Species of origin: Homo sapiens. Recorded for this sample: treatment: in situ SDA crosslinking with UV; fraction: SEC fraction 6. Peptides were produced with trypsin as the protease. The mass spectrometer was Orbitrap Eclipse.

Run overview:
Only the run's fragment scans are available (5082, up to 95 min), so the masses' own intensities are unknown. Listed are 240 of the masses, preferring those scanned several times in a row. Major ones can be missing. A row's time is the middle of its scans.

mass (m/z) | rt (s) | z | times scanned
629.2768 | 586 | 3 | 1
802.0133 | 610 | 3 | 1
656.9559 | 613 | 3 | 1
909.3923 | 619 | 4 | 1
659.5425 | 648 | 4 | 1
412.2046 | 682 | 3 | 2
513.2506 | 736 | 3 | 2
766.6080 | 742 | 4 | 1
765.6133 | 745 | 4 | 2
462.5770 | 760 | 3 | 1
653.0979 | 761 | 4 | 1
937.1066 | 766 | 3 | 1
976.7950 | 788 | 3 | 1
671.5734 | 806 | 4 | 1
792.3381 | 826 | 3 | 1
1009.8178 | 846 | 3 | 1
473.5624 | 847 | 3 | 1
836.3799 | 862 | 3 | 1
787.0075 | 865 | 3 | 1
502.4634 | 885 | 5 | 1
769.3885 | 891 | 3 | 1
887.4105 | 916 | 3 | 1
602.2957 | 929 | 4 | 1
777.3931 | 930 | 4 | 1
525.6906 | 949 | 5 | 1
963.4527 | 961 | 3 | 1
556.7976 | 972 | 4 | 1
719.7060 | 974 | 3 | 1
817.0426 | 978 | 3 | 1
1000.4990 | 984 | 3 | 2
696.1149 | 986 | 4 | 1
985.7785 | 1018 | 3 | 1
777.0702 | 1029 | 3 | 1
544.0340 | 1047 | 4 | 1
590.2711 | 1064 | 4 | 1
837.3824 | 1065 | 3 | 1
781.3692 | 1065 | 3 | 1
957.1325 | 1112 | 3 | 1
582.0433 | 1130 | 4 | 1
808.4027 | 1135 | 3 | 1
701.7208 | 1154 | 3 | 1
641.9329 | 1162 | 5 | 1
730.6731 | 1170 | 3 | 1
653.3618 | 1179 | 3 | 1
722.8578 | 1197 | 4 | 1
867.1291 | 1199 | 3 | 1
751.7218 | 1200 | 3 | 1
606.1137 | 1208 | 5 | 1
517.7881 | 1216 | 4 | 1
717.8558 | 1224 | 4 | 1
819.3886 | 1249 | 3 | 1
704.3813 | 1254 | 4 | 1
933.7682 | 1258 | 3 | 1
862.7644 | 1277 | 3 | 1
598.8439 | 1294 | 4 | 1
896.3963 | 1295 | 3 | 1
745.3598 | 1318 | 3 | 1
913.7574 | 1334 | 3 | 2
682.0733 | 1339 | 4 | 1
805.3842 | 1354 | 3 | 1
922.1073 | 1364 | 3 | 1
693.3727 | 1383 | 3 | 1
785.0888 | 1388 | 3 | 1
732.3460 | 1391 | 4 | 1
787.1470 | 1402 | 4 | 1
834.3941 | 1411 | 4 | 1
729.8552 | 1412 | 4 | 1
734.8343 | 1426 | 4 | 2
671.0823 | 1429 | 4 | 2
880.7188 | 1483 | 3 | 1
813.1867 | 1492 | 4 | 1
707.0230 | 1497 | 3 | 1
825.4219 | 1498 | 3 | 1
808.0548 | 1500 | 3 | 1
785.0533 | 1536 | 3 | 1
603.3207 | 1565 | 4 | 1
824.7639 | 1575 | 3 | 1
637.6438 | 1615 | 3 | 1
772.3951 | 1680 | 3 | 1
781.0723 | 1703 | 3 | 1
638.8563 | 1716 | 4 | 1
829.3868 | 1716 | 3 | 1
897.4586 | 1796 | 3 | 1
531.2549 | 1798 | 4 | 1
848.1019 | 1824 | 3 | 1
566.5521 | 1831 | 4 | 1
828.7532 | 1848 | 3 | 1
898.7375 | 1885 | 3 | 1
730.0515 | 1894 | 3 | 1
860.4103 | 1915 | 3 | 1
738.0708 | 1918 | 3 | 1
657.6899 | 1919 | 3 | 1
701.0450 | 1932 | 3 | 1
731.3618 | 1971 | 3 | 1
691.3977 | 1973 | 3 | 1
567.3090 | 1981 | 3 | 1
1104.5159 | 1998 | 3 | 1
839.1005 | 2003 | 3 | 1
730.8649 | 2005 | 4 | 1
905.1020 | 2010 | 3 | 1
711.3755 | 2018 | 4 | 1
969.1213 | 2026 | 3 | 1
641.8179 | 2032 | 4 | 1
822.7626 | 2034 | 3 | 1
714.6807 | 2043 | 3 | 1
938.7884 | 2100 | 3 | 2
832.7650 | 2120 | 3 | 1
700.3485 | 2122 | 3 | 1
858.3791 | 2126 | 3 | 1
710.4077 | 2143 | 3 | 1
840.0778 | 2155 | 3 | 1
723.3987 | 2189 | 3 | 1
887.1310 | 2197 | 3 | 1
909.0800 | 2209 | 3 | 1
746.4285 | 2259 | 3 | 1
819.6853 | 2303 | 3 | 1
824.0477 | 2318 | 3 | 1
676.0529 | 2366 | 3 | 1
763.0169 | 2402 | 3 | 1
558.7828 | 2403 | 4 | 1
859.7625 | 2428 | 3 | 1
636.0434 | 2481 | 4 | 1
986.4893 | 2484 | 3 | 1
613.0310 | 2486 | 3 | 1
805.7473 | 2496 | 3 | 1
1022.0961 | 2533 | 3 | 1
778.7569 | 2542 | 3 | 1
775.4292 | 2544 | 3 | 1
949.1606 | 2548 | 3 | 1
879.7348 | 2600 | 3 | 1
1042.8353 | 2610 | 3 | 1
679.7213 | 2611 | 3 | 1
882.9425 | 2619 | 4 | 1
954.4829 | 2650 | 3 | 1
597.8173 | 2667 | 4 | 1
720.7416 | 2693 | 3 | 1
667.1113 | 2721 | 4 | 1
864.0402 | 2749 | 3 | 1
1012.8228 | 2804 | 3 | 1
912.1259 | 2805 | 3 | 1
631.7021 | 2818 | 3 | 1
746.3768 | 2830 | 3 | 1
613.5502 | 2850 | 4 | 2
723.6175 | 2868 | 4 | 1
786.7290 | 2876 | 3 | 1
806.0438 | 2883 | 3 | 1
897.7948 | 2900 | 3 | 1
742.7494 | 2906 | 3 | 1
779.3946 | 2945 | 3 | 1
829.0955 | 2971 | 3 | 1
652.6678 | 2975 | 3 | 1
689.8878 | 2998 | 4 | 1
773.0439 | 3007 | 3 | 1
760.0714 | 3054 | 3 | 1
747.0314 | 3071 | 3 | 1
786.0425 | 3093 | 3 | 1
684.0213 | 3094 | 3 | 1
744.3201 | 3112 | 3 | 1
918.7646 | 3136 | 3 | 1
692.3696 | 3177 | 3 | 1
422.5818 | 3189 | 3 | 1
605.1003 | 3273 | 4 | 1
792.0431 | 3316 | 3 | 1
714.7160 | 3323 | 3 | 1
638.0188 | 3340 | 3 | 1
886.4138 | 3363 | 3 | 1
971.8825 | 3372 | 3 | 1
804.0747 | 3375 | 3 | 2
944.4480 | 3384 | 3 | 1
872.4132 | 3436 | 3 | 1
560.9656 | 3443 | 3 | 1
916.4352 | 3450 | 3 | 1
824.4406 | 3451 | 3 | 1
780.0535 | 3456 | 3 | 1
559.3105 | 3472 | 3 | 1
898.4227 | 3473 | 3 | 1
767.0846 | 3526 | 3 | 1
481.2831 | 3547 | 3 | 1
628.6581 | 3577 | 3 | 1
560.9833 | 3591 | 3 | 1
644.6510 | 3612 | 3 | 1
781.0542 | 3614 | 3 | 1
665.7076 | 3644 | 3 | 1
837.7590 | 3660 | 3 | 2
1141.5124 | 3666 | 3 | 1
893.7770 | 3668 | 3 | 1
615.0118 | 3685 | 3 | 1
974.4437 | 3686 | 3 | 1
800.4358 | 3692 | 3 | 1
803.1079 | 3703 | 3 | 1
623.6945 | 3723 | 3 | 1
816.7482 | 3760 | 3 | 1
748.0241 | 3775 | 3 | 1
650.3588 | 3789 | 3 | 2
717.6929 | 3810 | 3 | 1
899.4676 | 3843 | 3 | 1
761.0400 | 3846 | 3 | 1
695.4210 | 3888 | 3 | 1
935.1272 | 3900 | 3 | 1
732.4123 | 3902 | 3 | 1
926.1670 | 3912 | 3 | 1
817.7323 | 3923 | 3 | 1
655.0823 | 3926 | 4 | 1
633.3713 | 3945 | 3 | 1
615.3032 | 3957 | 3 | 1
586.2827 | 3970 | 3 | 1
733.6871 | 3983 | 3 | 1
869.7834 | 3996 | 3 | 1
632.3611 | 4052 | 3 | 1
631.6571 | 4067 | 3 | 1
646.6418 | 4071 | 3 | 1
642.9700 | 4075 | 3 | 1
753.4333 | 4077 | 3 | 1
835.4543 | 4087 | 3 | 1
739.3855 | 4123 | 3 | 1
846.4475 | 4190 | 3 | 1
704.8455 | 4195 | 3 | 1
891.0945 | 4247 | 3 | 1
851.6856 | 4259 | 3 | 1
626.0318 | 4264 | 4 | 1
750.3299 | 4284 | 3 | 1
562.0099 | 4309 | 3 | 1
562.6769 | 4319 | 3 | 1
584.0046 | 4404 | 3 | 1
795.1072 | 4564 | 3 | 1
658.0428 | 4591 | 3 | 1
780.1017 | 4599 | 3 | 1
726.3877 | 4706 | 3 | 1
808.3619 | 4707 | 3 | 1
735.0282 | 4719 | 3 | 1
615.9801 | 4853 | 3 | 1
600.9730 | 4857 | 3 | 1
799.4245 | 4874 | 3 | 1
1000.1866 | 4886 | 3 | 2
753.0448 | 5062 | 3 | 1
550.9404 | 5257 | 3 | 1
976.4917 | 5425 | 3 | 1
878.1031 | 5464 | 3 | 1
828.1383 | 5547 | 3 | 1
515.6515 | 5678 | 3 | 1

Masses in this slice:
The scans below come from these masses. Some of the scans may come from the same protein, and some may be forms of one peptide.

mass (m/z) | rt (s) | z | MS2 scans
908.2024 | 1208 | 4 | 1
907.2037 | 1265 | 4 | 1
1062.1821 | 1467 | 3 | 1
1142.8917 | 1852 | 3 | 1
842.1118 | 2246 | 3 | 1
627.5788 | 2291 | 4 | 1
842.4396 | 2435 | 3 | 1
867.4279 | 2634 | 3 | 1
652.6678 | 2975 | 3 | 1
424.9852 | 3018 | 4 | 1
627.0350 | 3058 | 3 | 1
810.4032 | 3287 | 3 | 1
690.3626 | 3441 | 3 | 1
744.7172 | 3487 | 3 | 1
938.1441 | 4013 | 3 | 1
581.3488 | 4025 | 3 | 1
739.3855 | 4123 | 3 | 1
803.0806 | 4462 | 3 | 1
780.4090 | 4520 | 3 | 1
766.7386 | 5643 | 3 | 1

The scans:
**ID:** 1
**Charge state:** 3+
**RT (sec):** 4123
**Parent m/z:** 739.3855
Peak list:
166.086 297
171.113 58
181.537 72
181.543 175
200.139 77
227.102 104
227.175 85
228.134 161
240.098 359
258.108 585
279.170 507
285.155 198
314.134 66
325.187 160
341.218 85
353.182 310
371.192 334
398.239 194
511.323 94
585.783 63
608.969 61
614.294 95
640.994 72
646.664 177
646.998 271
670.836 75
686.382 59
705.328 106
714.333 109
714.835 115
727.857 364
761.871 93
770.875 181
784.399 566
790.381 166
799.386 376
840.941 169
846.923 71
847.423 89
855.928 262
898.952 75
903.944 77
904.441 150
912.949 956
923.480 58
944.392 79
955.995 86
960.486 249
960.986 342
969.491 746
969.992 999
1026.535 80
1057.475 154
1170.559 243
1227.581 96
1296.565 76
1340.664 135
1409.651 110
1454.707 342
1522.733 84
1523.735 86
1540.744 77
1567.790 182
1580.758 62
Assigned peaks: 166.09 y1; 279.17 y2; 923.48 y16^2; 258.11 b2; 371.19 b3; 714.33 b12^2; 1540.74 b13; 770.88 b13^2; 799.39 b14^2; 855.93 b15^2; 912.95 b16^2; 969.49 b17^2; 240.10 b2-H2O; 353.18 b3-H2O; 1296.57 b11-H2O; 1409.65 b12-H2O; 705.33 b12-H2O^2; 1522.73 b13-H2O; 761.87 b13-H2O^2; 790.38 b14-H2O^2; 846.92 b15-H2O^2; 847.42 b15-NH3^2; 903.94 b16-H2O^2; 904.44 b16-NH3^2; 960.49 b17-H2O^2; 960.99 b17-NH3^2; 171.11 int. LG; 200.14 int. LN-CO; 227.10 int. PE; 227.18 int. LL; 228.13 int. LN; 285.16 int. GLN; 314.13 int. PES; 341.22 int. LNL; 398.24 int. LGLN; 714.84 b12^2 13C; 969.99 b17^2 13C; 1523.74 b13-H2O 13C
Peptide: EQLPESAYMHQLLGLNLLF
Confidence: almost certain
Other possibilities: -
From: 26S proteasome non-ATPase regulatory subunit 8 (PSMD8, P48556)

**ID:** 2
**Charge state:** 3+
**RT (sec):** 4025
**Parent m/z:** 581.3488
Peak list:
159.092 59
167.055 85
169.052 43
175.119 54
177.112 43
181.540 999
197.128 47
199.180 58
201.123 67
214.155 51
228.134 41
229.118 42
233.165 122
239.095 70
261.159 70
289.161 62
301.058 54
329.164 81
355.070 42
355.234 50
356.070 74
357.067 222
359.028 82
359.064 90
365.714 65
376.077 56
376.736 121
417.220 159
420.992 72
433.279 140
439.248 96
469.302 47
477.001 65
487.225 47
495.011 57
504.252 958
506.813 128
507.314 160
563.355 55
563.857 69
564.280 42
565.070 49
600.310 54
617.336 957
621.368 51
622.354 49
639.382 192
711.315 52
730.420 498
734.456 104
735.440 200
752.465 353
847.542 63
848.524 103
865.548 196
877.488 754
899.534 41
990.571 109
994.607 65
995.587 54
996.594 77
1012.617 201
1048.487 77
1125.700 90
Assigned peaks: 175.12 y1; 289.16 y2; 417.22 y3; 504.25 y4; 617.34 y5; 730.42 y6; 365.71 y6^2; 877.49 y7; 439.25 y7^2; 990.57 y8; 355.23 b3; 639.38 b6; 752.47 b7; 865.55 b8; 1012.62 b9; 1125.70 b10; 487.23 y4-NH3; 600.31 y5-NH3; 621.37 b6-H2O; 622.35 b6-NH3; 734.46 b7-H2O; 735.44 b7-NH3; 847.54 b8-H2O; 848.52 b8-NH3; 994.61 b9-H2O; 995.59 b9-NH3; 214.16 a2; 201.12 int. LS; 228.13 int. LN; 233.17 int. LF-CO; 261.16 int. LF
Peptide: QLLGLNLLFLLSQNR
Confidence: almost certain
Other possibilities: -
From: 26S proteasome non-ATPase regulatory subunit 8 (PSMD8, P48556)

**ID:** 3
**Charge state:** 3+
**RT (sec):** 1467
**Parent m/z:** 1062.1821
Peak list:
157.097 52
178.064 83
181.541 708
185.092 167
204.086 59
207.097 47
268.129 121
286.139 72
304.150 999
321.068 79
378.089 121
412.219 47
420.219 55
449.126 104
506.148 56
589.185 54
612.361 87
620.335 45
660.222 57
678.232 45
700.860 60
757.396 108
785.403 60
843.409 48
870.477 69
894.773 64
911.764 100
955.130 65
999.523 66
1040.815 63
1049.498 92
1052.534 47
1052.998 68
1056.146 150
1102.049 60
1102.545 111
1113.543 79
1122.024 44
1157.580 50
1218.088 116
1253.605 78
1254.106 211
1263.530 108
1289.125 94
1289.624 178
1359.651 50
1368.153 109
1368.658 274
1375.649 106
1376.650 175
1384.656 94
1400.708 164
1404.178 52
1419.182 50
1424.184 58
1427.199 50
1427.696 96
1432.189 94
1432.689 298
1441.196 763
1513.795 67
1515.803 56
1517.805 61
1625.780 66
Assigned peaks: 207.10 y2; 304.15 y3; 612.36 b5; 1157.58 b10; 1625.78 b14; 1384.66 b24^2; 1441.20 b25^2; 286.14 y3-H2O; 1375.65 b24-H2O^2; 1432.19 b25-H2O^2; 1432.69 b25-NH3^2
Peptide: RGWVLGPNNYYSFASQQQKPEDTTIPST
Confidence: about even
Other possibilities: -
From: 26S proteasome non-ATPase regulatory subunit 8 (PSMD8, P48556), if the peptide is right

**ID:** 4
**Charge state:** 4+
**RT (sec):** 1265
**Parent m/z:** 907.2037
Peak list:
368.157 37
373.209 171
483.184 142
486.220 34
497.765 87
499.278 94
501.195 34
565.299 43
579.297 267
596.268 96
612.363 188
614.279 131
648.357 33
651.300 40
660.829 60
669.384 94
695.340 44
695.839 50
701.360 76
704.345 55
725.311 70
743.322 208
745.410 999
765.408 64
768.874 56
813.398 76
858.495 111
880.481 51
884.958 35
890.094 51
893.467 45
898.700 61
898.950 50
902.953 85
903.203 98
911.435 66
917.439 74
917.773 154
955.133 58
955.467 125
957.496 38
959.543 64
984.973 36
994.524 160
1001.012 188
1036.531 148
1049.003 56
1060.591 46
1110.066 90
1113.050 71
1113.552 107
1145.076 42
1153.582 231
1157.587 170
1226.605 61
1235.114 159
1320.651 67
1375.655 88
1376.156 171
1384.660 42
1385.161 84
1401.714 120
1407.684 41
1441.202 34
Assigned peaks: 648.36 y6; 745.41 y7; 373.21 y7^2; 858.50 y8; 959.54 y9; 1060.59 y10; 1401.71 y13; 701.36 y13^2; 765.41 y14^2; 893.47 y16^2; 957.50 y17^2; 1001.01 y18^2; 1036.53 y19^2; 1110.07 y20^2; 1153.58 y21^2; 1235.11 y22^2; 499.28 b4; 612.36 b5; 669.38 b6; 880.48 b8; 994.52 b9; 497.77 b9^2; 1157.59 b10; 579.30 b10^2; 1320.65 b11; 660.83 b11^2; 1407.68 b12; 704.35 b12^2; 813.40 b14^2; 984.97 b17^2; 1049.00 b18^2; 1113.05 b19^2; 1384.66 b24^2; 1441.20 b25^2; 884.96 y16-NH3^2; 1145.08 y21-NH3^2; 1226.61 y22-NH3^2; 695.34 b12-H2O^2; 695.84 b12-NH3^2; 768.87 b13-H2O^2; 1375.66 b24-H2O^2; 1376.16 b24-NH3^2; 902.95 prec-NH3^4; 903.20 prec-NH3^4 13C; 1113.55 b19^2 13C; 1385.16 b24^2 13C
Peptide: RGWVLGPNNYYSFASQQQKPEDTTIPSTELAK
Confidence: almost certain
Other possibilities: -
From: 26S proteasome non-ATPase regulatory subunit 8 (PSMD8, P48556)

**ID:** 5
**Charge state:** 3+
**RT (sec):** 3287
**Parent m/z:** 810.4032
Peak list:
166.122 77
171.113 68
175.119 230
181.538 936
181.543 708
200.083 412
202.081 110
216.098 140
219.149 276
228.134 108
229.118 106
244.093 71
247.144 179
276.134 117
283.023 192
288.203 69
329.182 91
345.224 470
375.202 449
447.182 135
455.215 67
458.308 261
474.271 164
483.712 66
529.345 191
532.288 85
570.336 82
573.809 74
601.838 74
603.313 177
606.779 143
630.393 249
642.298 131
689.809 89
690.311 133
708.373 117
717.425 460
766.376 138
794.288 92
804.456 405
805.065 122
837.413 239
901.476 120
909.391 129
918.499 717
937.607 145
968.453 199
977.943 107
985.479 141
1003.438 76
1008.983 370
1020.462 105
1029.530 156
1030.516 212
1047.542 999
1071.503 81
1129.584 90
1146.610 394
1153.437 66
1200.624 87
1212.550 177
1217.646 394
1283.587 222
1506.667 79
Assigned peaks: 175.12 y1; 288.20 y2; 345.22 y3; 458.31 y4; 529.35 y5; 630.39 y6; 717.43 y7; 804.46 y8; 918.50 y9; 1047.54 y10; 1146.61 y11; 573.81 y11^2; 1217.65 y12; 247.14 b2; 375.20 b3; 474.27 b4; 603.31 b5; 766.38 b6; 837.41 b7; 1212.55 b9; 606.78 b9^2; 1283.59 b10; 642.30 b10^2; 1071.50 b19^2; 901.48 y9-NH3; 1029.53 y10-H2O; 1030.52 y10-NH3; 1129.58 y11-NH3; 1200.62 y12-NH3; 977.94 b17-NH3^2; 219.15 a2; 171.11 int. AV; 202.08 int. NS; 216.10 int. EN-CO; 228.13 int. QV; 229.12 int. VE; 244.09 int. EN; 276.13 int. FQ
Peptide: VFQVEYAM(+15.99)K(+100.02)AVENSSTAIGIR
Confidence: highly likely
Other possibilities: -
From: Proteasome subunit alpha type-3 (PSMA3, P25788)

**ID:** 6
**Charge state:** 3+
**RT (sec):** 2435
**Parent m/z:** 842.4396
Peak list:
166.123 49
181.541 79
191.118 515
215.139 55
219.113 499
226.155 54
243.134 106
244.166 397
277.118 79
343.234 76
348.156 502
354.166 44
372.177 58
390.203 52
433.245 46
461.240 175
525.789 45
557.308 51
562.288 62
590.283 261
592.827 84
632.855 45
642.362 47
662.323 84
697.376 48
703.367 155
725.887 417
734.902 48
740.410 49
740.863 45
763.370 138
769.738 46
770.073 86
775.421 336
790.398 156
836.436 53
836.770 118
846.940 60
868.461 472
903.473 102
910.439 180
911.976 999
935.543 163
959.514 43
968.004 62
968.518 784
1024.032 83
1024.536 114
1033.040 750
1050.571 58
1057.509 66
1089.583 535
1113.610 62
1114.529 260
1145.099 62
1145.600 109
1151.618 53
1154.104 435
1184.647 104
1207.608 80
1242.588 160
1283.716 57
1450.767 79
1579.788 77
Assigned peaks: 244.17 y2; 343.23 y3; 935.54 y8; 1050.57 y9; 525.79 y9^2; 1151.62 y10; 632.86 y11^2; 697.38 y12^2; 1450.77 y13; 725.89 y13^2; 775.42 y14^2; 868.46 y15^2; 911.98 y16^2; 968.52 y17^2; 1033.04 y18^2; 1089.58 y19^2; 1154.10 y20^2; 769.74 y20^3; 219.11 b2; 348.16 b3; 461.24 b4; 590.28 b5; 703.37 b6; 790.40 b7; 226.16 y2-H2O; 959.51 y17-H2O^2; 1024.03 y18-H2O^2; 1024.54 y18-NH3^2; 1145.10 y20-H2O^2; 1145.60 y20-NH3^2; 191.12 a2; 433.25 a4; 562.29 a5; 836.44 prec-H2O^3; 836.77 prec-NH3^3; 215.14 int. LT; 243.13 int. EL; 277.12 int. FE; 354.17 int. ELE-H2O; 372.18 int. ELE; 390.20 int. FEL; 770.07 y20^3 13C
Peptide: AFELELSWVGELTN(+0.98)GRHEIVPK
Confidence: almost certain
Other possibilities: -
From: Proteasome subunit alpha type-3 (PSMA3, P25788)

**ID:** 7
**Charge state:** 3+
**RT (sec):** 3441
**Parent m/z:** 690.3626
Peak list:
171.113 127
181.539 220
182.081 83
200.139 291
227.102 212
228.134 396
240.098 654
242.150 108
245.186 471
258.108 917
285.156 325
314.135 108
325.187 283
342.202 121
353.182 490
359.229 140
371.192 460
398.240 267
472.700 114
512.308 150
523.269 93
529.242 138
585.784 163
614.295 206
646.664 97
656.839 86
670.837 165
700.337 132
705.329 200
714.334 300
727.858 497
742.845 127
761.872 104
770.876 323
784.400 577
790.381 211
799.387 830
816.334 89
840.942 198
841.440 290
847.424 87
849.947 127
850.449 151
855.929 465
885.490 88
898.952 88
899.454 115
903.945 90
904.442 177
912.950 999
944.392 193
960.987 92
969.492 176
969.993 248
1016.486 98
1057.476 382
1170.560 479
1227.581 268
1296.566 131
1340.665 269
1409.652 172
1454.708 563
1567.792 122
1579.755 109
Relative to scan 1, this peptide measures about 147.07 Da lighter. Shared peaks include scan 1's b2, b3, b12^2, b13^2, b14^2, b15^2, b16^2 and b17^2. Shifted by that mass, divided by the ion's charge: scan 1's y16^2 to 849.95 (y15^2 here).
Assigned peaks: 245.19 y2; 359.23 y3; 849.95 y15^2; 258.11 b2; 371.19 b3; 714.33 b12^2; 770.88 b13^2; 799.39 b14^2; 855.93 b15^2; 912.95 b16^2; 969.49 b17^2; 342.20 y3-NH3; 512.31 y5-NH3; 840.94 y15-H2O^2; 841.44 y15-NH3^2; 240.10 b2-H2O; 353.18 b3-H2O; 1296.57 b11-H2O; 1409.65 b12-H2O; 705.33 b12-H2O^2; 761.87 b13-H2O^2; 1579.76 b14-H2O; 790.38 b14-H2O^2; 903.95 b16-H2O^2; 904.44 b16-NH3^2; 960.99 b17-NH3^2; 171.11 int. LG; 200.14 int. LN-CO; 227.10 int. PE; 228.13 int. LN; 242.15 int. QL; 285.16 int. GLN; 314.14 int. PES; 398.24 int. LGLN; 850.45 y15^2 13C; 969.99 b17^2 13C
Peptide: EQLPESAYMHQLLGLNLL
Confidence: highly likely
Other possibilities: -
From: 26S proteasome non-ATPase regulatory subunit 8 (PSMD8, P48556)

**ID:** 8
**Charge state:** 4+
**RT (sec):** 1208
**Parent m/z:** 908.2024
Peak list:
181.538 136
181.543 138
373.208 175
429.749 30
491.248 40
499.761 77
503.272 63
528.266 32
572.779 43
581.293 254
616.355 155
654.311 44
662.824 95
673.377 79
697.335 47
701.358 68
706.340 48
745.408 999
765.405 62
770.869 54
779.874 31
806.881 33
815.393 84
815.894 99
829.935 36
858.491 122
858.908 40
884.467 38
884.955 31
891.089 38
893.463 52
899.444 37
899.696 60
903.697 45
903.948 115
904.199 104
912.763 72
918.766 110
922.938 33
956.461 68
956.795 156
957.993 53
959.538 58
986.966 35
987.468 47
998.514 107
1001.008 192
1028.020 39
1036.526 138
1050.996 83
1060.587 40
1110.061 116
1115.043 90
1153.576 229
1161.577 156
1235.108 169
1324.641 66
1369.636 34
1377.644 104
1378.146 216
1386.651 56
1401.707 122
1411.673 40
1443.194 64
Relative to scan 4, this peptide measures about 3.99 Da heavier. Shared peaks include scan 4's y13^2, y14^2, y16^2, y18^2, y19^2, y20^2, y21^2 and y22^2. Moved by the same mass: scan 4's b4 to 503.27, b5 to 616.36, b6 to 673.38, b8 to 884.47, b9 to 998.51.
Assigned peaks: 745.41 y7; 373.21 y7^2; 858.49 y8; 429.75 y8^2; 959.54 y9; 1060.59 y10; 1401.71 y13; 701.36 y13^2; 765.41 y14^2; 893.46 y16^2; 1001.01 y18^2; 1036.53 y19^2; 1110.06 y20^2; 1153.58 y21^2; 1235.11 y22^2; 503.27 b4; 616.36 b5; 673.38 b6; 884.47 b8; 998.51 b9; 499.76 b9^2; 1161.58 b10; 581.29 b10^2; 1324.64 b11; 662.82 b11^2; 1411.67 b12; 706.34 b12^2; 779.87 b13^2; 815.39 b14^2; 858.91 b15^2; 922.94 b16^2; 986.97 b17^2; 1051.00 b18^2; 1115.04 b19^2; 891.09 b23^3; 1386.65 b24^2; 1443.19 b25^2; 884.96 y16-NH3^2; 1028.02 y19-NH3^2; 491.25 b9-NH3^2; 572.78 b10-NH3^2; 654.31 b11-NH3^2; 697.34 b12-H2O^2; 770.87 b13-H2O^2; 806.88 b14-NH3^2; 1377.64 b24-H2O^2; 1378.15 b24-NH3^2; 903.70 prec-H2O^4; 903.95 prec-NH3^4; 528.27 int. PSTEL; 815.89 b14^2 13C; 904.20 prec-NH3^4 13C; 987.47 b17^2 13C
Peptide: RGW(+3.99)VLGPNNYYSFASQQQKPEDTTIPSTELAK
Confidence: highly likely
Other possibilities: -
From: 26S proteasome non-ATPase regulatory subunit 8 (PSMD8, P48556)

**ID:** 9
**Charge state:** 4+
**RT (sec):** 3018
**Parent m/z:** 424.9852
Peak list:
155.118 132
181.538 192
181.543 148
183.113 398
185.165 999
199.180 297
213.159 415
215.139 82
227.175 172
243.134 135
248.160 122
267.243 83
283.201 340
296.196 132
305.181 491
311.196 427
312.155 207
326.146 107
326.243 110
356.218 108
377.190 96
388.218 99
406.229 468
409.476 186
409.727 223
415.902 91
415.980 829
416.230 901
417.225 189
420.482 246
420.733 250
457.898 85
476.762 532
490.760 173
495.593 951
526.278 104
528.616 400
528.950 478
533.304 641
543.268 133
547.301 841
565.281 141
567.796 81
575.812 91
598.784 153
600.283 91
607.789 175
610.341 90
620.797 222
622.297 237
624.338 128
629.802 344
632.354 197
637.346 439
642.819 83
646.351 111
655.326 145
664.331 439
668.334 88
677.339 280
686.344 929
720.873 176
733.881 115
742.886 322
Assigned peaks: 248.16 y2; 305.18 y3; 406.23 y4; 629.80 y11^2; 686.34 y12^2; 742.89 y13^2; 213.16 b2; 326.24 b3; 388.22 y4-H2O; 620.80 y11-H2O^2; 677.34 y12-H2O^2; 733.88 y13-H2O^2; 185.17 a2; 420.48 prec-H2O^4; 420.73 prec-NH3^4
Peptide: LVLLELNFLPTTGTK plus a calcium ion in place of two protons (+37.947 Da), site not determined
Confidence: about even
Other possibilities: -
From: 26S proteasome non-ATPase regulatory subunit 8 (PSMD8, P48556), if the peptide is right

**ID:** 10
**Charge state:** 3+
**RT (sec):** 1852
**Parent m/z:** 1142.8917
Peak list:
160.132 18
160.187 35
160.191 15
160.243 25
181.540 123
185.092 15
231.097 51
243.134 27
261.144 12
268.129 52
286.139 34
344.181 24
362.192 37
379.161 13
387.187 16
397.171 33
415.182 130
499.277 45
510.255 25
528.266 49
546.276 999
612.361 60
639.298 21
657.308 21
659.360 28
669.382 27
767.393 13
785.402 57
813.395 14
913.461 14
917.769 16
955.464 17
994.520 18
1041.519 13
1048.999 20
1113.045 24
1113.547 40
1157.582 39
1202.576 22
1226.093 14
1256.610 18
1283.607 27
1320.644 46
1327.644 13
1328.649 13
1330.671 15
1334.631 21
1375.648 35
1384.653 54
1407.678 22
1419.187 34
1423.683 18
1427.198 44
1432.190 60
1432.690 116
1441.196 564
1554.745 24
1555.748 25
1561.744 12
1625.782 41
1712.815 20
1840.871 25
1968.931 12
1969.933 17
Relative to scan 4, the neutral mass is about 199.13 Da lighter. Shared peaks include that scan's b10, b11, b12, b14^2, b18^2, b19^2, b24^2 and b25^2. Moved by the same mass: scan 4's y7 to 546.28 (y5 here), y8 to 659.36 (y6 here), y13 to 1202.58 (y11 here).
Assigned peaks: 261.14 y2; 362.19 y3; 546.28 y5; 659.36 y6; 1202.58 y11; 1330.67 y12; 499.28 b4; 612.36 b5; 669.38 b6; 994.52 b9; 1157.58 b10; 1320.64 b11; 1407.68 b12; 1554.75 b13; 1625.78 b14; 813.40 b14^2; 1712.82 b15; 1840.87 b16; 1968.93 b17; 1049.00 b18^2; 1113.05 b19^2; 1226.09 b21^2; 1283.61 b22^2; 1384.65 b24^2; 1441.20 b25^2; 243.13 y2-H2O; 344.18 y3-H2O; 528.27 y5-H2O; 1375.65 b24-H2O^2; 1432.19 b25-H2O^2; 1432.69 b25-NH3^2; 185.09 int. PS; 231.10 int. TE; 268.13 int. PST-H2O; 286.14 int. PST; 415.18 int. PSTE; 657.31 int. PEDTTI; 1113.55 b19^2 13C; 1555.75 b13 13C; 1969.93 b17 13C
Peptide: RGWVLGPNNYYSFASQQQKPEDTTIPSTEL
Confidence: almost certain
Other possibilities: -
From: 26S proteasome non-ATPase regulatory subunit 8 (PSMD8, P48556)

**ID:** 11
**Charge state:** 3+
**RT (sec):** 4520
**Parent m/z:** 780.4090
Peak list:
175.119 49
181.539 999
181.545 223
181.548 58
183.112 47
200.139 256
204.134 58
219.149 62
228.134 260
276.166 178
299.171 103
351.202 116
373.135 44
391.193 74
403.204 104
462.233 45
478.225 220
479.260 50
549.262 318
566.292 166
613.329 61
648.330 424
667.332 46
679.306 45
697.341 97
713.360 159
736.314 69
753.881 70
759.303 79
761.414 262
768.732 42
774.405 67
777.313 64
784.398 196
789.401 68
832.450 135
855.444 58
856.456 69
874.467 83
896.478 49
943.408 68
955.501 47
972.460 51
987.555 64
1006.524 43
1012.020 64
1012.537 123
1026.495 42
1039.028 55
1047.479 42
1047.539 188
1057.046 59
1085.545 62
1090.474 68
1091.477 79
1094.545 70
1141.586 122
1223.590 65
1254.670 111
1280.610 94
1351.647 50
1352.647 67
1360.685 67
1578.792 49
Assigned peaks: 175.12 y1; 667.33 y5; 972.46 y8; 1085.55 y9; 228.13 b3; 462.23 b5; 549.26 b6; 1012.54 b10; 1141.59 b11; 1254.67 b12; 1026.50 b19^2; 478.23 y8-NH3^2; 1047.54 y18-H2O^2; 200.14 a3; 774.41 prec-H2O^3; 391.19 int. GVSF
Peptide: AGVSFSGHRLELLAAYEEVIR plus a sodium ion in place of a proton (+21.982 Da), site not determined
Confidence: highly likely
Other possibilities: -
From: Drebrin (DBN1, Q16643)

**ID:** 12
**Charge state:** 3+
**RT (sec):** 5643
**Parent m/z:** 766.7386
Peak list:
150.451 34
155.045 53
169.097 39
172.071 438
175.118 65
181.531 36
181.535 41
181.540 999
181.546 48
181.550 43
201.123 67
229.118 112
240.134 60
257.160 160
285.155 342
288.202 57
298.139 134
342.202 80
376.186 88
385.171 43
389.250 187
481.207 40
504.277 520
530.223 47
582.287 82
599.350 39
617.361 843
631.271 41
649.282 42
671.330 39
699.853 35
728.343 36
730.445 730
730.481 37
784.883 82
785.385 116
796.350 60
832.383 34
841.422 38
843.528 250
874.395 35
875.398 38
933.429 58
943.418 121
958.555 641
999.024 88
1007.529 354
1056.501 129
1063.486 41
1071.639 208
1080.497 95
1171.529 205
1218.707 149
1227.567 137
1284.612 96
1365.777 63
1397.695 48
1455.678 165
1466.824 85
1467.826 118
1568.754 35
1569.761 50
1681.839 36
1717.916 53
Assigned peaks: 175.12 y1; 288.20 y2; 389.25 y3; 504.28 y4; 617.36 y5; 730.45 y6; 843.53 y7; 958.56 y8; 1071.64 y9; 1218.71 y10; 1365.78 y11; 1466.82 y12; 1007.53 y17^2; 172.07 b2; 285.16 b3; 582.29 b6; 832.38 b8; 933.43 b9; 1080.50 b10; 1227.57 b11; 1455.68 b13; 1568.75 b14; 1681.84 b15; 599.35 y5-H2O; 999.02 y17-NH3^2; 155.05 b2-NH3; 257.16 a3; 169.10 int. PA; 201.12 int. ID-CO; 229.12 int. ID; 298.14 int. PAE; 342.20 int. IDI; 376.19 int. FID; 385.17 int. PAES; 649.28 int. PAESYT; 1467.83 y12 13C; 1569.76 b14 13C
Peptide: GNIPAESYTFFIDILLDTIR
Confidence: almost certain
Other possibilities: -
From: 26S proteasome non-ATPase regulatory subunit 8 (PSMD8, P48556)

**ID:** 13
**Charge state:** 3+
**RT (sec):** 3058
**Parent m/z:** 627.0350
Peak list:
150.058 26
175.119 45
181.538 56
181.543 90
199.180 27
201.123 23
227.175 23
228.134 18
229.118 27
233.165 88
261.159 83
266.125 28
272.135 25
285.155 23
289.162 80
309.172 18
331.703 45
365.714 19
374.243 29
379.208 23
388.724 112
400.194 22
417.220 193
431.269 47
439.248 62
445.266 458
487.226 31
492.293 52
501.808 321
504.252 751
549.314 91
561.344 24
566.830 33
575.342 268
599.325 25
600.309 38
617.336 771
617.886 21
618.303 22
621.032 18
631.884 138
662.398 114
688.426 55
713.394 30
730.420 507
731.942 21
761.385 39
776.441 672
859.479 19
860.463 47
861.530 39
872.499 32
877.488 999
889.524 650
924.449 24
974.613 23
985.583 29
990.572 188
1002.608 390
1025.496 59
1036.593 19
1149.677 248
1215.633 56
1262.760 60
Compared with scan 2, this peptide measures about 137.06 Da heavier. The peaks in common include that scan's y3, y4, y5, y6, y6^2, y7, y7^2 and y8. Shifted by that mass: that scan's b3 to 492.29 (b4 here), b6 to 776.44 (b7 here), b7 to 889.52 (b8 here), b8 to 1002.61 (b9 here), b9 to 1149.68 (b10 here).
Assigned peaks: 175.12 y1; 289.16 y2; 417.22 y3; 504.25 y4; 617.34 y5; 309.17 y5^2; 730.42 y6; 365.71 y6^2; 877.49 y7; 439.25 y7^2; 990.57 y8; 266.13 b2; 379.21 b3; 492.29 b4; 549.31 b5; 662.40 b6; 331.70 b6^2; 776.44 b7; 388.72 b7^2; 889.52 b8; 445.27 b8^2; 1002.61 b9; 501.81 b9^2; 1149.68 b10; 575.34 b10^2; 1262.76 b11; 631.88 b11^2; 688.43 b12^2; 731.94 b13^2; 272.14 y2-NH3; 400.19 y3-NH3; 487.23 y4-NH3; 599.33 y5-H2O; 600.31 y5-NH3; 713.39 y6-NH3; 859.48 y7-H2O; 860.46 y7-NH3; 872.50 b8-NH3; 985.58 b9-NH3; 566.83 b10-NH3^2; 861.53 a8; 974.61 a9; 621.03 prec-H2O^3; 199.18 int. LL-CO; 201.12 int. LS; 227.18 int. LL; 228.13 int. LN; 233.17 int. LF-CO; 261.16 int. LF; 285.16 int. GLN; 374.24 int. LLF
Peptide: HQLLGLNLLFLLSQNR
Confidence: almost certain
Other possibilities: -
From: 26S proteasome non-ATPase regulatory subunit 8 (PSMD8, P48556)

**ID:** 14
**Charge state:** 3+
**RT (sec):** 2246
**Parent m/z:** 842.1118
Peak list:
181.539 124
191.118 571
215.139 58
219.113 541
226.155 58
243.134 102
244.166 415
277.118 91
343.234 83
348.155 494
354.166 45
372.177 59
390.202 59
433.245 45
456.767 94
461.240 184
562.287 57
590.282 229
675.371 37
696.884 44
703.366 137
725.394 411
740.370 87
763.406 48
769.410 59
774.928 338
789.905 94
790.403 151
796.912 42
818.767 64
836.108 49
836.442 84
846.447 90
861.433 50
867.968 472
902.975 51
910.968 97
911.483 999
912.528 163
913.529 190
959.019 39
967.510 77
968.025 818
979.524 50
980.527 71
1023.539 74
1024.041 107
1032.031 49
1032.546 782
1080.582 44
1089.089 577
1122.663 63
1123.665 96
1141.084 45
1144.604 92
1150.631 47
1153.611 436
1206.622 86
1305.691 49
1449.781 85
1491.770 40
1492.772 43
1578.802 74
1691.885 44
Relative to scan 6, this peptide measures about 0.98 Da lighter. Shared peaks include scan 6's b2, b3, b4, b5, b6, b7, y2 and y3. Shifted by that mass, divided by the ion's charge: scan 6's y10 to 1150.63, y12^2 to 696.88, y13 to 1449.78, y13^2 to 725.39, y14^2 to 774.93.
Assigned peaks: 244.17 y2; 343.23 y3; 1150.63 y10; 696.88 y12^2; 1449.78 y13; 725.39 y13^2; 774.93 y14^2; 867.97 y15^2; 911.48 y16^2; 968.03 y17^2; 1032.55 y18^2; 1089.09 y19^2; 1153.61 y20^2; 769.41 y20^3; 219.11 b2; 348.16 b3; 461.24 b4; 590.28 b5; 703.37 b6; 790.40 b7; 1141.08 b20^2; 226.16 y2-H2O; 902.98 y16-NH3^2; 959.02 y17-H2O^2; 1023.54 y18-H2O^2; 1024.04 y18-NH3^2; 1080.58 y19-NH3^2; 1144.60 y20-H2O^2; 191.12 a2; 433.25 a4; 562.29 a5; 675.37 a6; 836.11 prec-H2O^3; 836.44 prec-NH3^3; 215.14 int. LT; 243.13 int. EL; 277.12 int. FE; 354.17 int. ELE-H2O; 372.18 int. ELE; 390.20 int. FEL
Peptide: AFELELSWVGELTNGRHEIVPK
Confidence: almost certain
Other possibilities: -
From: Proteasome subunit alpha type-3 (PSMA3, P25788)

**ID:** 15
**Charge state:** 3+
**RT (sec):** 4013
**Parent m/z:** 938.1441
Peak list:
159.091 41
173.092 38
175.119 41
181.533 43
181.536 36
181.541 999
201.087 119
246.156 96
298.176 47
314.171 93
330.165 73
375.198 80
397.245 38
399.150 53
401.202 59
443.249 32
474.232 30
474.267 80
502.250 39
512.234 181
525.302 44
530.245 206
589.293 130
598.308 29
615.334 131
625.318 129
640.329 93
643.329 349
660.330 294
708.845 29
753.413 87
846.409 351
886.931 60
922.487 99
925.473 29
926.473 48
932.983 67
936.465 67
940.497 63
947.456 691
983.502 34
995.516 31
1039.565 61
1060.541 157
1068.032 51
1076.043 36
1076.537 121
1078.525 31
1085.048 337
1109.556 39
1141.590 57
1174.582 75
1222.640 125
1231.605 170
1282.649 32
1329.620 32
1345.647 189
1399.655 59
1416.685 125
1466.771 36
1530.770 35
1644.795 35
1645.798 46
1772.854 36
Assigned peaks: -
Peptide: not identified

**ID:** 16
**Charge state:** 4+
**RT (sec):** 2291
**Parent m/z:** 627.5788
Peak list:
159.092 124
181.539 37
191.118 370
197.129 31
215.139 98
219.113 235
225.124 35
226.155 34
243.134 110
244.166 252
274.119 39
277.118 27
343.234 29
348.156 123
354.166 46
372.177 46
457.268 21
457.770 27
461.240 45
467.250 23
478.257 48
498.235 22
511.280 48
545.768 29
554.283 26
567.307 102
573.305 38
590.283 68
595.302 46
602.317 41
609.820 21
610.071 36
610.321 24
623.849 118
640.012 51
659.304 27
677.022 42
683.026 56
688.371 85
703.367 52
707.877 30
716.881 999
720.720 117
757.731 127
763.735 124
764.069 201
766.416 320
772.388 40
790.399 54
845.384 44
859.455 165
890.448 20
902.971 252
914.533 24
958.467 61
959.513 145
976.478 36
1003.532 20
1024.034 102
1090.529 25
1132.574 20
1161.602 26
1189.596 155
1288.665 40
Compared with scan 14, the neutral mass is about 17.03 Da lighter. Shared peaks include that scan's b2, b3, b4, b5, b6, b7, y2 and y3. Moved by the same mass, divided by the ion's charge: that scan's y12^2 to 688.37, y13^2 to 716.88, y14^2 to 766.42, y15^2 to 859.46, y16^2 to 902.97.
Assigned peaks: 244.17 y2; 343.23 y3; 567.31 y10^2; 623.85 y11^2; 688.37 y12^2; 716.88 y13^2; 478.26 y13^3; 766.42 y14^2; 511.28 y14^3; 859.46 y15^2; 573.31 y15^3; 902.97 y16^2; 602.32 y16^3; 959.51 y17^2; 640.01 y17^3; 1024.03 y18^2; 683.03 y18^3; 720.72 y19^3; 763.74 y20^3; 609.82 y21^4; 219.11 b2; 348.16 b3; 461.24 b4; 590.28 b5; 703.37 b6; 790.40 b7; 976.48 b8; 1132.57 b10; 226.16 y2-H2O; 707.88 y13-H2O^2; 772.39 b7-H2O; 958.47 b8-H2O; 191.12 a2; 197.13 int. VP; 215.14 int. LT; 225.12 int. EL-H2O; 243.13 int. EL; 274.12 int. SW; 277.12 int. FE; 354.17 int. ELE-H2O; 372.18 int. ELE; 159.09 Imm-W; 610.07 y21^4 13C; 610.32 y21^4 13C2; 764.07 y20^3 13C
Peptide: AFELELSWVGELTN(-17.03)GRHEIVPK
Confidence: more likely than not
Other possibilities: -
From: Proteasome subunit alpha type-3 (PSMA3, P25788), if the peptide is right

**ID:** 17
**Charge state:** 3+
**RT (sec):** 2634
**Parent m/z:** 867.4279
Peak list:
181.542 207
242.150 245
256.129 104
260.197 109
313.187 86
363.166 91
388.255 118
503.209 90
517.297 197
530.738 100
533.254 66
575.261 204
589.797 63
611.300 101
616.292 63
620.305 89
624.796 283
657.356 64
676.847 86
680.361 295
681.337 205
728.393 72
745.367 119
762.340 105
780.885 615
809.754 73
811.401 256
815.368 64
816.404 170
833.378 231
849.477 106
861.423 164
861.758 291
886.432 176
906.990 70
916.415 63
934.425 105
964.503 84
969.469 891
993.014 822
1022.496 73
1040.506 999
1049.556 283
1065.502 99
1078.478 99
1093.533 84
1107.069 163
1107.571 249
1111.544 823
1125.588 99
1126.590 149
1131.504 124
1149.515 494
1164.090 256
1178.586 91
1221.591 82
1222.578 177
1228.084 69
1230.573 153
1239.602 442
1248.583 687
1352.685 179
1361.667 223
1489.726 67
Assigned peaks: 260.20 y2; 388.26 y3; 517.30 y4; 680.36 y5; 811.40 y6; 969.47 y8; 1040.51 y9; 1111.54 y10; 1239.60 y11; 620.31 y11^2; 1352.69 y12; 676.85 y12^2; 363.17 b4; 762.34 b9; 833.38 b10; 934.43 b11; 1078.48 b13; 1149.52 b14; 1248.58 b15; 1361.67 b16; 1489.73 b17; 1022.50 y9-H2O; 1093.53 y10-H2O; 1221.59 y11-H2O; 1222.58 y11-NH3; 611.30 y11-H2O^2; 1228.08 y25-NH3^2; 815.37 b10-H2O; 916.42 b11-H2O; 1131.50 b14-H2O; 1230.57 b15-H2O; 861.42 prec-H2O^3; 861.76 prec-NH3^3; 242.15 int. LQ; 313.19 int. LQA
Peptide: AGFSSSGPAATSGAVLQAATGMYEQLK
Confidence: almost certain
Other possibilities: -
From: 26S proteasome non-ATPase regulatory subunit 8 (PSMD8, P48556)

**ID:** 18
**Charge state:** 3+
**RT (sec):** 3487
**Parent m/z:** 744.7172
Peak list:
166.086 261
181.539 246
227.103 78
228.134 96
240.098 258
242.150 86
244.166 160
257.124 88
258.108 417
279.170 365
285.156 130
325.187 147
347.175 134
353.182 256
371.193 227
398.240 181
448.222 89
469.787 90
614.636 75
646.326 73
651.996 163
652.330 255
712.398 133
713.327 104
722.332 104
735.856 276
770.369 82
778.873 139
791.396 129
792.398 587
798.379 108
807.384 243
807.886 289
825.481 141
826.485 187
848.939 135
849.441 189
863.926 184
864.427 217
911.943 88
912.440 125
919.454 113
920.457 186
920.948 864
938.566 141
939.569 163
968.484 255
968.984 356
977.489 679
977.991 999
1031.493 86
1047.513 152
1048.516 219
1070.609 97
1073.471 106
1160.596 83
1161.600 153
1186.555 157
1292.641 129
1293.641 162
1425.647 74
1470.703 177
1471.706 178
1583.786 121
Against scan 1, the neutral mass is about 16.00 Da heavier. The peaks in common include scan 1's b2, b3, y1 and y2. Moved by the same mass, divided by the ion's charge: scan 1's b12^2 to 722.33, b13^2 to 778.87, b14^2 to 807.38, b15^2 to 863.93, b16^2 to 920.95.
Assigned peaks: 166.09 y1; 279.17 y2; 258.11 b2; 371.19 b3; 722.33 b12^2; 778.87 b13^2; 807.38 b14^2; 863.93 b15^2; 920.95 b16^2; 977.49 b17^2; 240.10 b2-H2O; 353.18 b3-H2O; 1425.65 b12-H2O; 713.33 b12-H2O^2; 798.38 b14-H2O^2; 911.94 b16-H2O^2; 912.44 b16-NH3^2; 968.48 b17-H2O^2; 968.98 b17-NH3^2; 285.16 int. GLN; 398.24 int. LGLN; 807.89 b14^2 13C; 864.43 b15^2 13C; 977.99 b17^2 13C
Peptide: EQLPESAYM(+15.99)HQLLGLNLLF
Confidence: almost certain
Other possibilities: -
From: 26S proteasome non-ATPase regulatory subunit 8 (PSMD8, P48556)

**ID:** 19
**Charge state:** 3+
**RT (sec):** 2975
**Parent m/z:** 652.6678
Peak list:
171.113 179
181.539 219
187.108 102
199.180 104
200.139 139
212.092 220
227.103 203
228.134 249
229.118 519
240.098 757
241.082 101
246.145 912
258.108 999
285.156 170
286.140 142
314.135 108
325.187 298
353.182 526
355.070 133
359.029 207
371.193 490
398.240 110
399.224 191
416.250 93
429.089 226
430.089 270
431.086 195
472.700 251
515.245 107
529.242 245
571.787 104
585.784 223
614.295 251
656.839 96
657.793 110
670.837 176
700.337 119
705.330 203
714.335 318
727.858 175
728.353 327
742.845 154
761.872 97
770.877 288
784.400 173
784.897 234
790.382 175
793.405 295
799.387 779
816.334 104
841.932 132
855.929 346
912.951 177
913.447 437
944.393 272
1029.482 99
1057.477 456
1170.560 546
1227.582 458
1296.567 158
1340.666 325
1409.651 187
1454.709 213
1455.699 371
Compared with scan 7, this peptide measures about 113.08 Da lighter. The peaks in common include that scan's b2, b3, b12^2, b13^2, b14^2, b15^2 and b16^2. Shifted by that mass, divided by the ion's charge: scan 7's y3 to 246.15 (y2 here), y15^2 to 793.41 (y14^2 here).
Assigned peaks: 246.15 y2; 416.25 y4; 793.41 y14^2; 258.11 b2; 371.19 b3; 657.79 b11^2; 714.34 b12^2; 770.88 b13^2; 799.39 b14^2; 855.93 b15^2; 912.95 b16^2; 228.13 y2-H2O; 229.12 y2-NH3; 398.24 y4-H2O; 399.22 y4-NH3; 784.40 y14-H2O^2; 784.90 y14-NH3^2; 240.10 b2-H2O; 241.08 b2-NH3; 353.18 b3-H2O; 1296.57 b11-H2O; 1409.65 b12-H2O; 705.33 b12-H2O^2; 761.87 b13-H2O^2; 790.38 b14-H2O^2; 171.11 int. LG; 227.10 int. PE; 285.16 int. GLN; 314.14 int. PES
Peptide: EQLPESAYMHQLLGLNL
Confidence: almost certain
Other possibilities: -
From: 26S proteasome non-ATPase regulatory subunit 8 (PSMD8, P48556)

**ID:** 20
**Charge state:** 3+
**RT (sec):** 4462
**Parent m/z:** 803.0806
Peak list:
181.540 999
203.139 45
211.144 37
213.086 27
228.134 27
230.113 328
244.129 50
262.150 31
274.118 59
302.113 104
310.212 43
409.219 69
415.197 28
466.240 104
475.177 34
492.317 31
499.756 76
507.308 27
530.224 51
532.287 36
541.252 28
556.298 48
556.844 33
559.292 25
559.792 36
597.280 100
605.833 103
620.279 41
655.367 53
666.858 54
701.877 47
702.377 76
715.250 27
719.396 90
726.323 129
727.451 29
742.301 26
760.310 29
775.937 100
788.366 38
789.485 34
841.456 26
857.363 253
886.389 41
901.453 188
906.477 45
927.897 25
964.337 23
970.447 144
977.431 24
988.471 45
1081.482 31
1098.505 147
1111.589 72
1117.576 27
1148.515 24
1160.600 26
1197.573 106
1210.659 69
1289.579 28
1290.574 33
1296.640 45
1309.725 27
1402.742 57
Assigned peaks: 262.15 y2; 409.22 y3; 466.24 y4; 597.28 y5; 726.32 y6; 857.36 y7; 970.45 y8; 1098.51 y9; 1197.57 y10; 1296.64 y11; 620.28 b5; 788.37 b7; 901.45 b8; 499.76 b9^2; 1111.59 b10; 556.30 b10^2; 1210.66 b11; 605.83 b11^2; 1309.73 b12; 655.37 b12^2; 719.40 b13^2; 775.94 b14^2; 841.46 b15^2; 1081.48 y9-NH3; 507.31 b10-H3PO4^2; 556.84 b11-H3PO4^2; 211.14 int. LP; 228.13 int. VQ; 310.21 int. PIV; 492.32 int. PALPI
Peptide: KQS(+79.97)PVPALPIVVQLMEMGFSR
Confidence: highly likely
Other possibilities: -
From: E3 ubiquitin-protein ligase HERC2 (HERC2, O95714)

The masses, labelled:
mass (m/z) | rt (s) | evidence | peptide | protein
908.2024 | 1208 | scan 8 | RGW(+3.99)VLGPNNYYSFASQQQKPEDTTIPSTELAK | PSMD8
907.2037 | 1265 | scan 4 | RGWVLGPNNYYSFASQQQKPEDTTIPSTELAK | PSMD8
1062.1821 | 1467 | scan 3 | RGWVLGPNNYYSFASQQQKPEDTTIPST (uncertain) | PSMD8, if the peptide is right
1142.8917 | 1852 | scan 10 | RGWVLGPNNYYSFASQQQKPEDTTIPSTEL | PSMD8
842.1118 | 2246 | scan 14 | AFELELSWVGELTNGRHEIVPK | PSMA3
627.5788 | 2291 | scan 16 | AFELELSWVGELTN(-17.03)GRHEIVPK (uncertain) | PSMA3, if the peptide is right
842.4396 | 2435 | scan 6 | AFELELSWVGELTN(+0.98)GRHEIVPK | PSMA3
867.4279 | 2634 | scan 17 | AGFSSSGPAATSGAVLQAATGMYEQLK | PSMD8
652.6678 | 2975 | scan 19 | EQLPESAYMHQLLGLNL | PSMD8
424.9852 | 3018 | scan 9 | LVLLELNFLPTTGTK with a calcium ion in place of two protons (+37.947 Da); the site is not settled (only a guess) | PSMD8, if the peptide is right
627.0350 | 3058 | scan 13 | HQLLGLNLLFLLSQNR | PSMD8
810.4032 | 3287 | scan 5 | VFQVEYAM(+15.99)K(+100.02)AVENSSTAIGIR | PSMA3
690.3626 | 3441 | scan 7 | EQLPESAYMHQLLGLNLL | PSMD8
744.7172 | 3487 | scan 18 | EQLPESAYM(+15.99)HQLLGLNLLF | PSMD8
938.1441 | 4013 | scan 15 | unlabelled | -
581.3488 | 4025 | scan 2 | QLLGLNLLFLLSQNR | PSMD8
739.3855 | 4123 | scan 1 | EQLPESAYMHQLLGLNLLF | PSMD8
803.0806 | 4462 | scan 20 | KQS(+79.97)PVPALPIVVQLMEMGFSR | HERC2
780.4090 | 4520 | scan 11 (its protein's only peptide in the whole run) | AGVSFSGHRLELLAAYEEVIR with a sodium ion in place of a proton (+21.982 Da) (unlocalised) | DBN1 (rests on one peptide)
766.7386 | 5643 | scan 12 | GNIPAESYTFFIDILLDTIR | PSMD8

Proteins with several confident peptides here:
- Scans 1, 2, 4, 7, 8, 10, 12, 13, 17, 18 and 19: 9 peptides of 26S proteasome non-ATPase regulatory subunit 8 (PSMD8, P48556). These scans cover residues 73-99, 180-204, 249-268 and 306-337 of its 350 residues. Scans 3 and 9 may belong here too.
- Scans 5, 6 and 14: 2 peptides of Proteasome subunit alpha type-3 (PSMA3, P25788). These scans cover residues 21-41 and 209-230 of its 255 residues. Scan 16 may belong here too.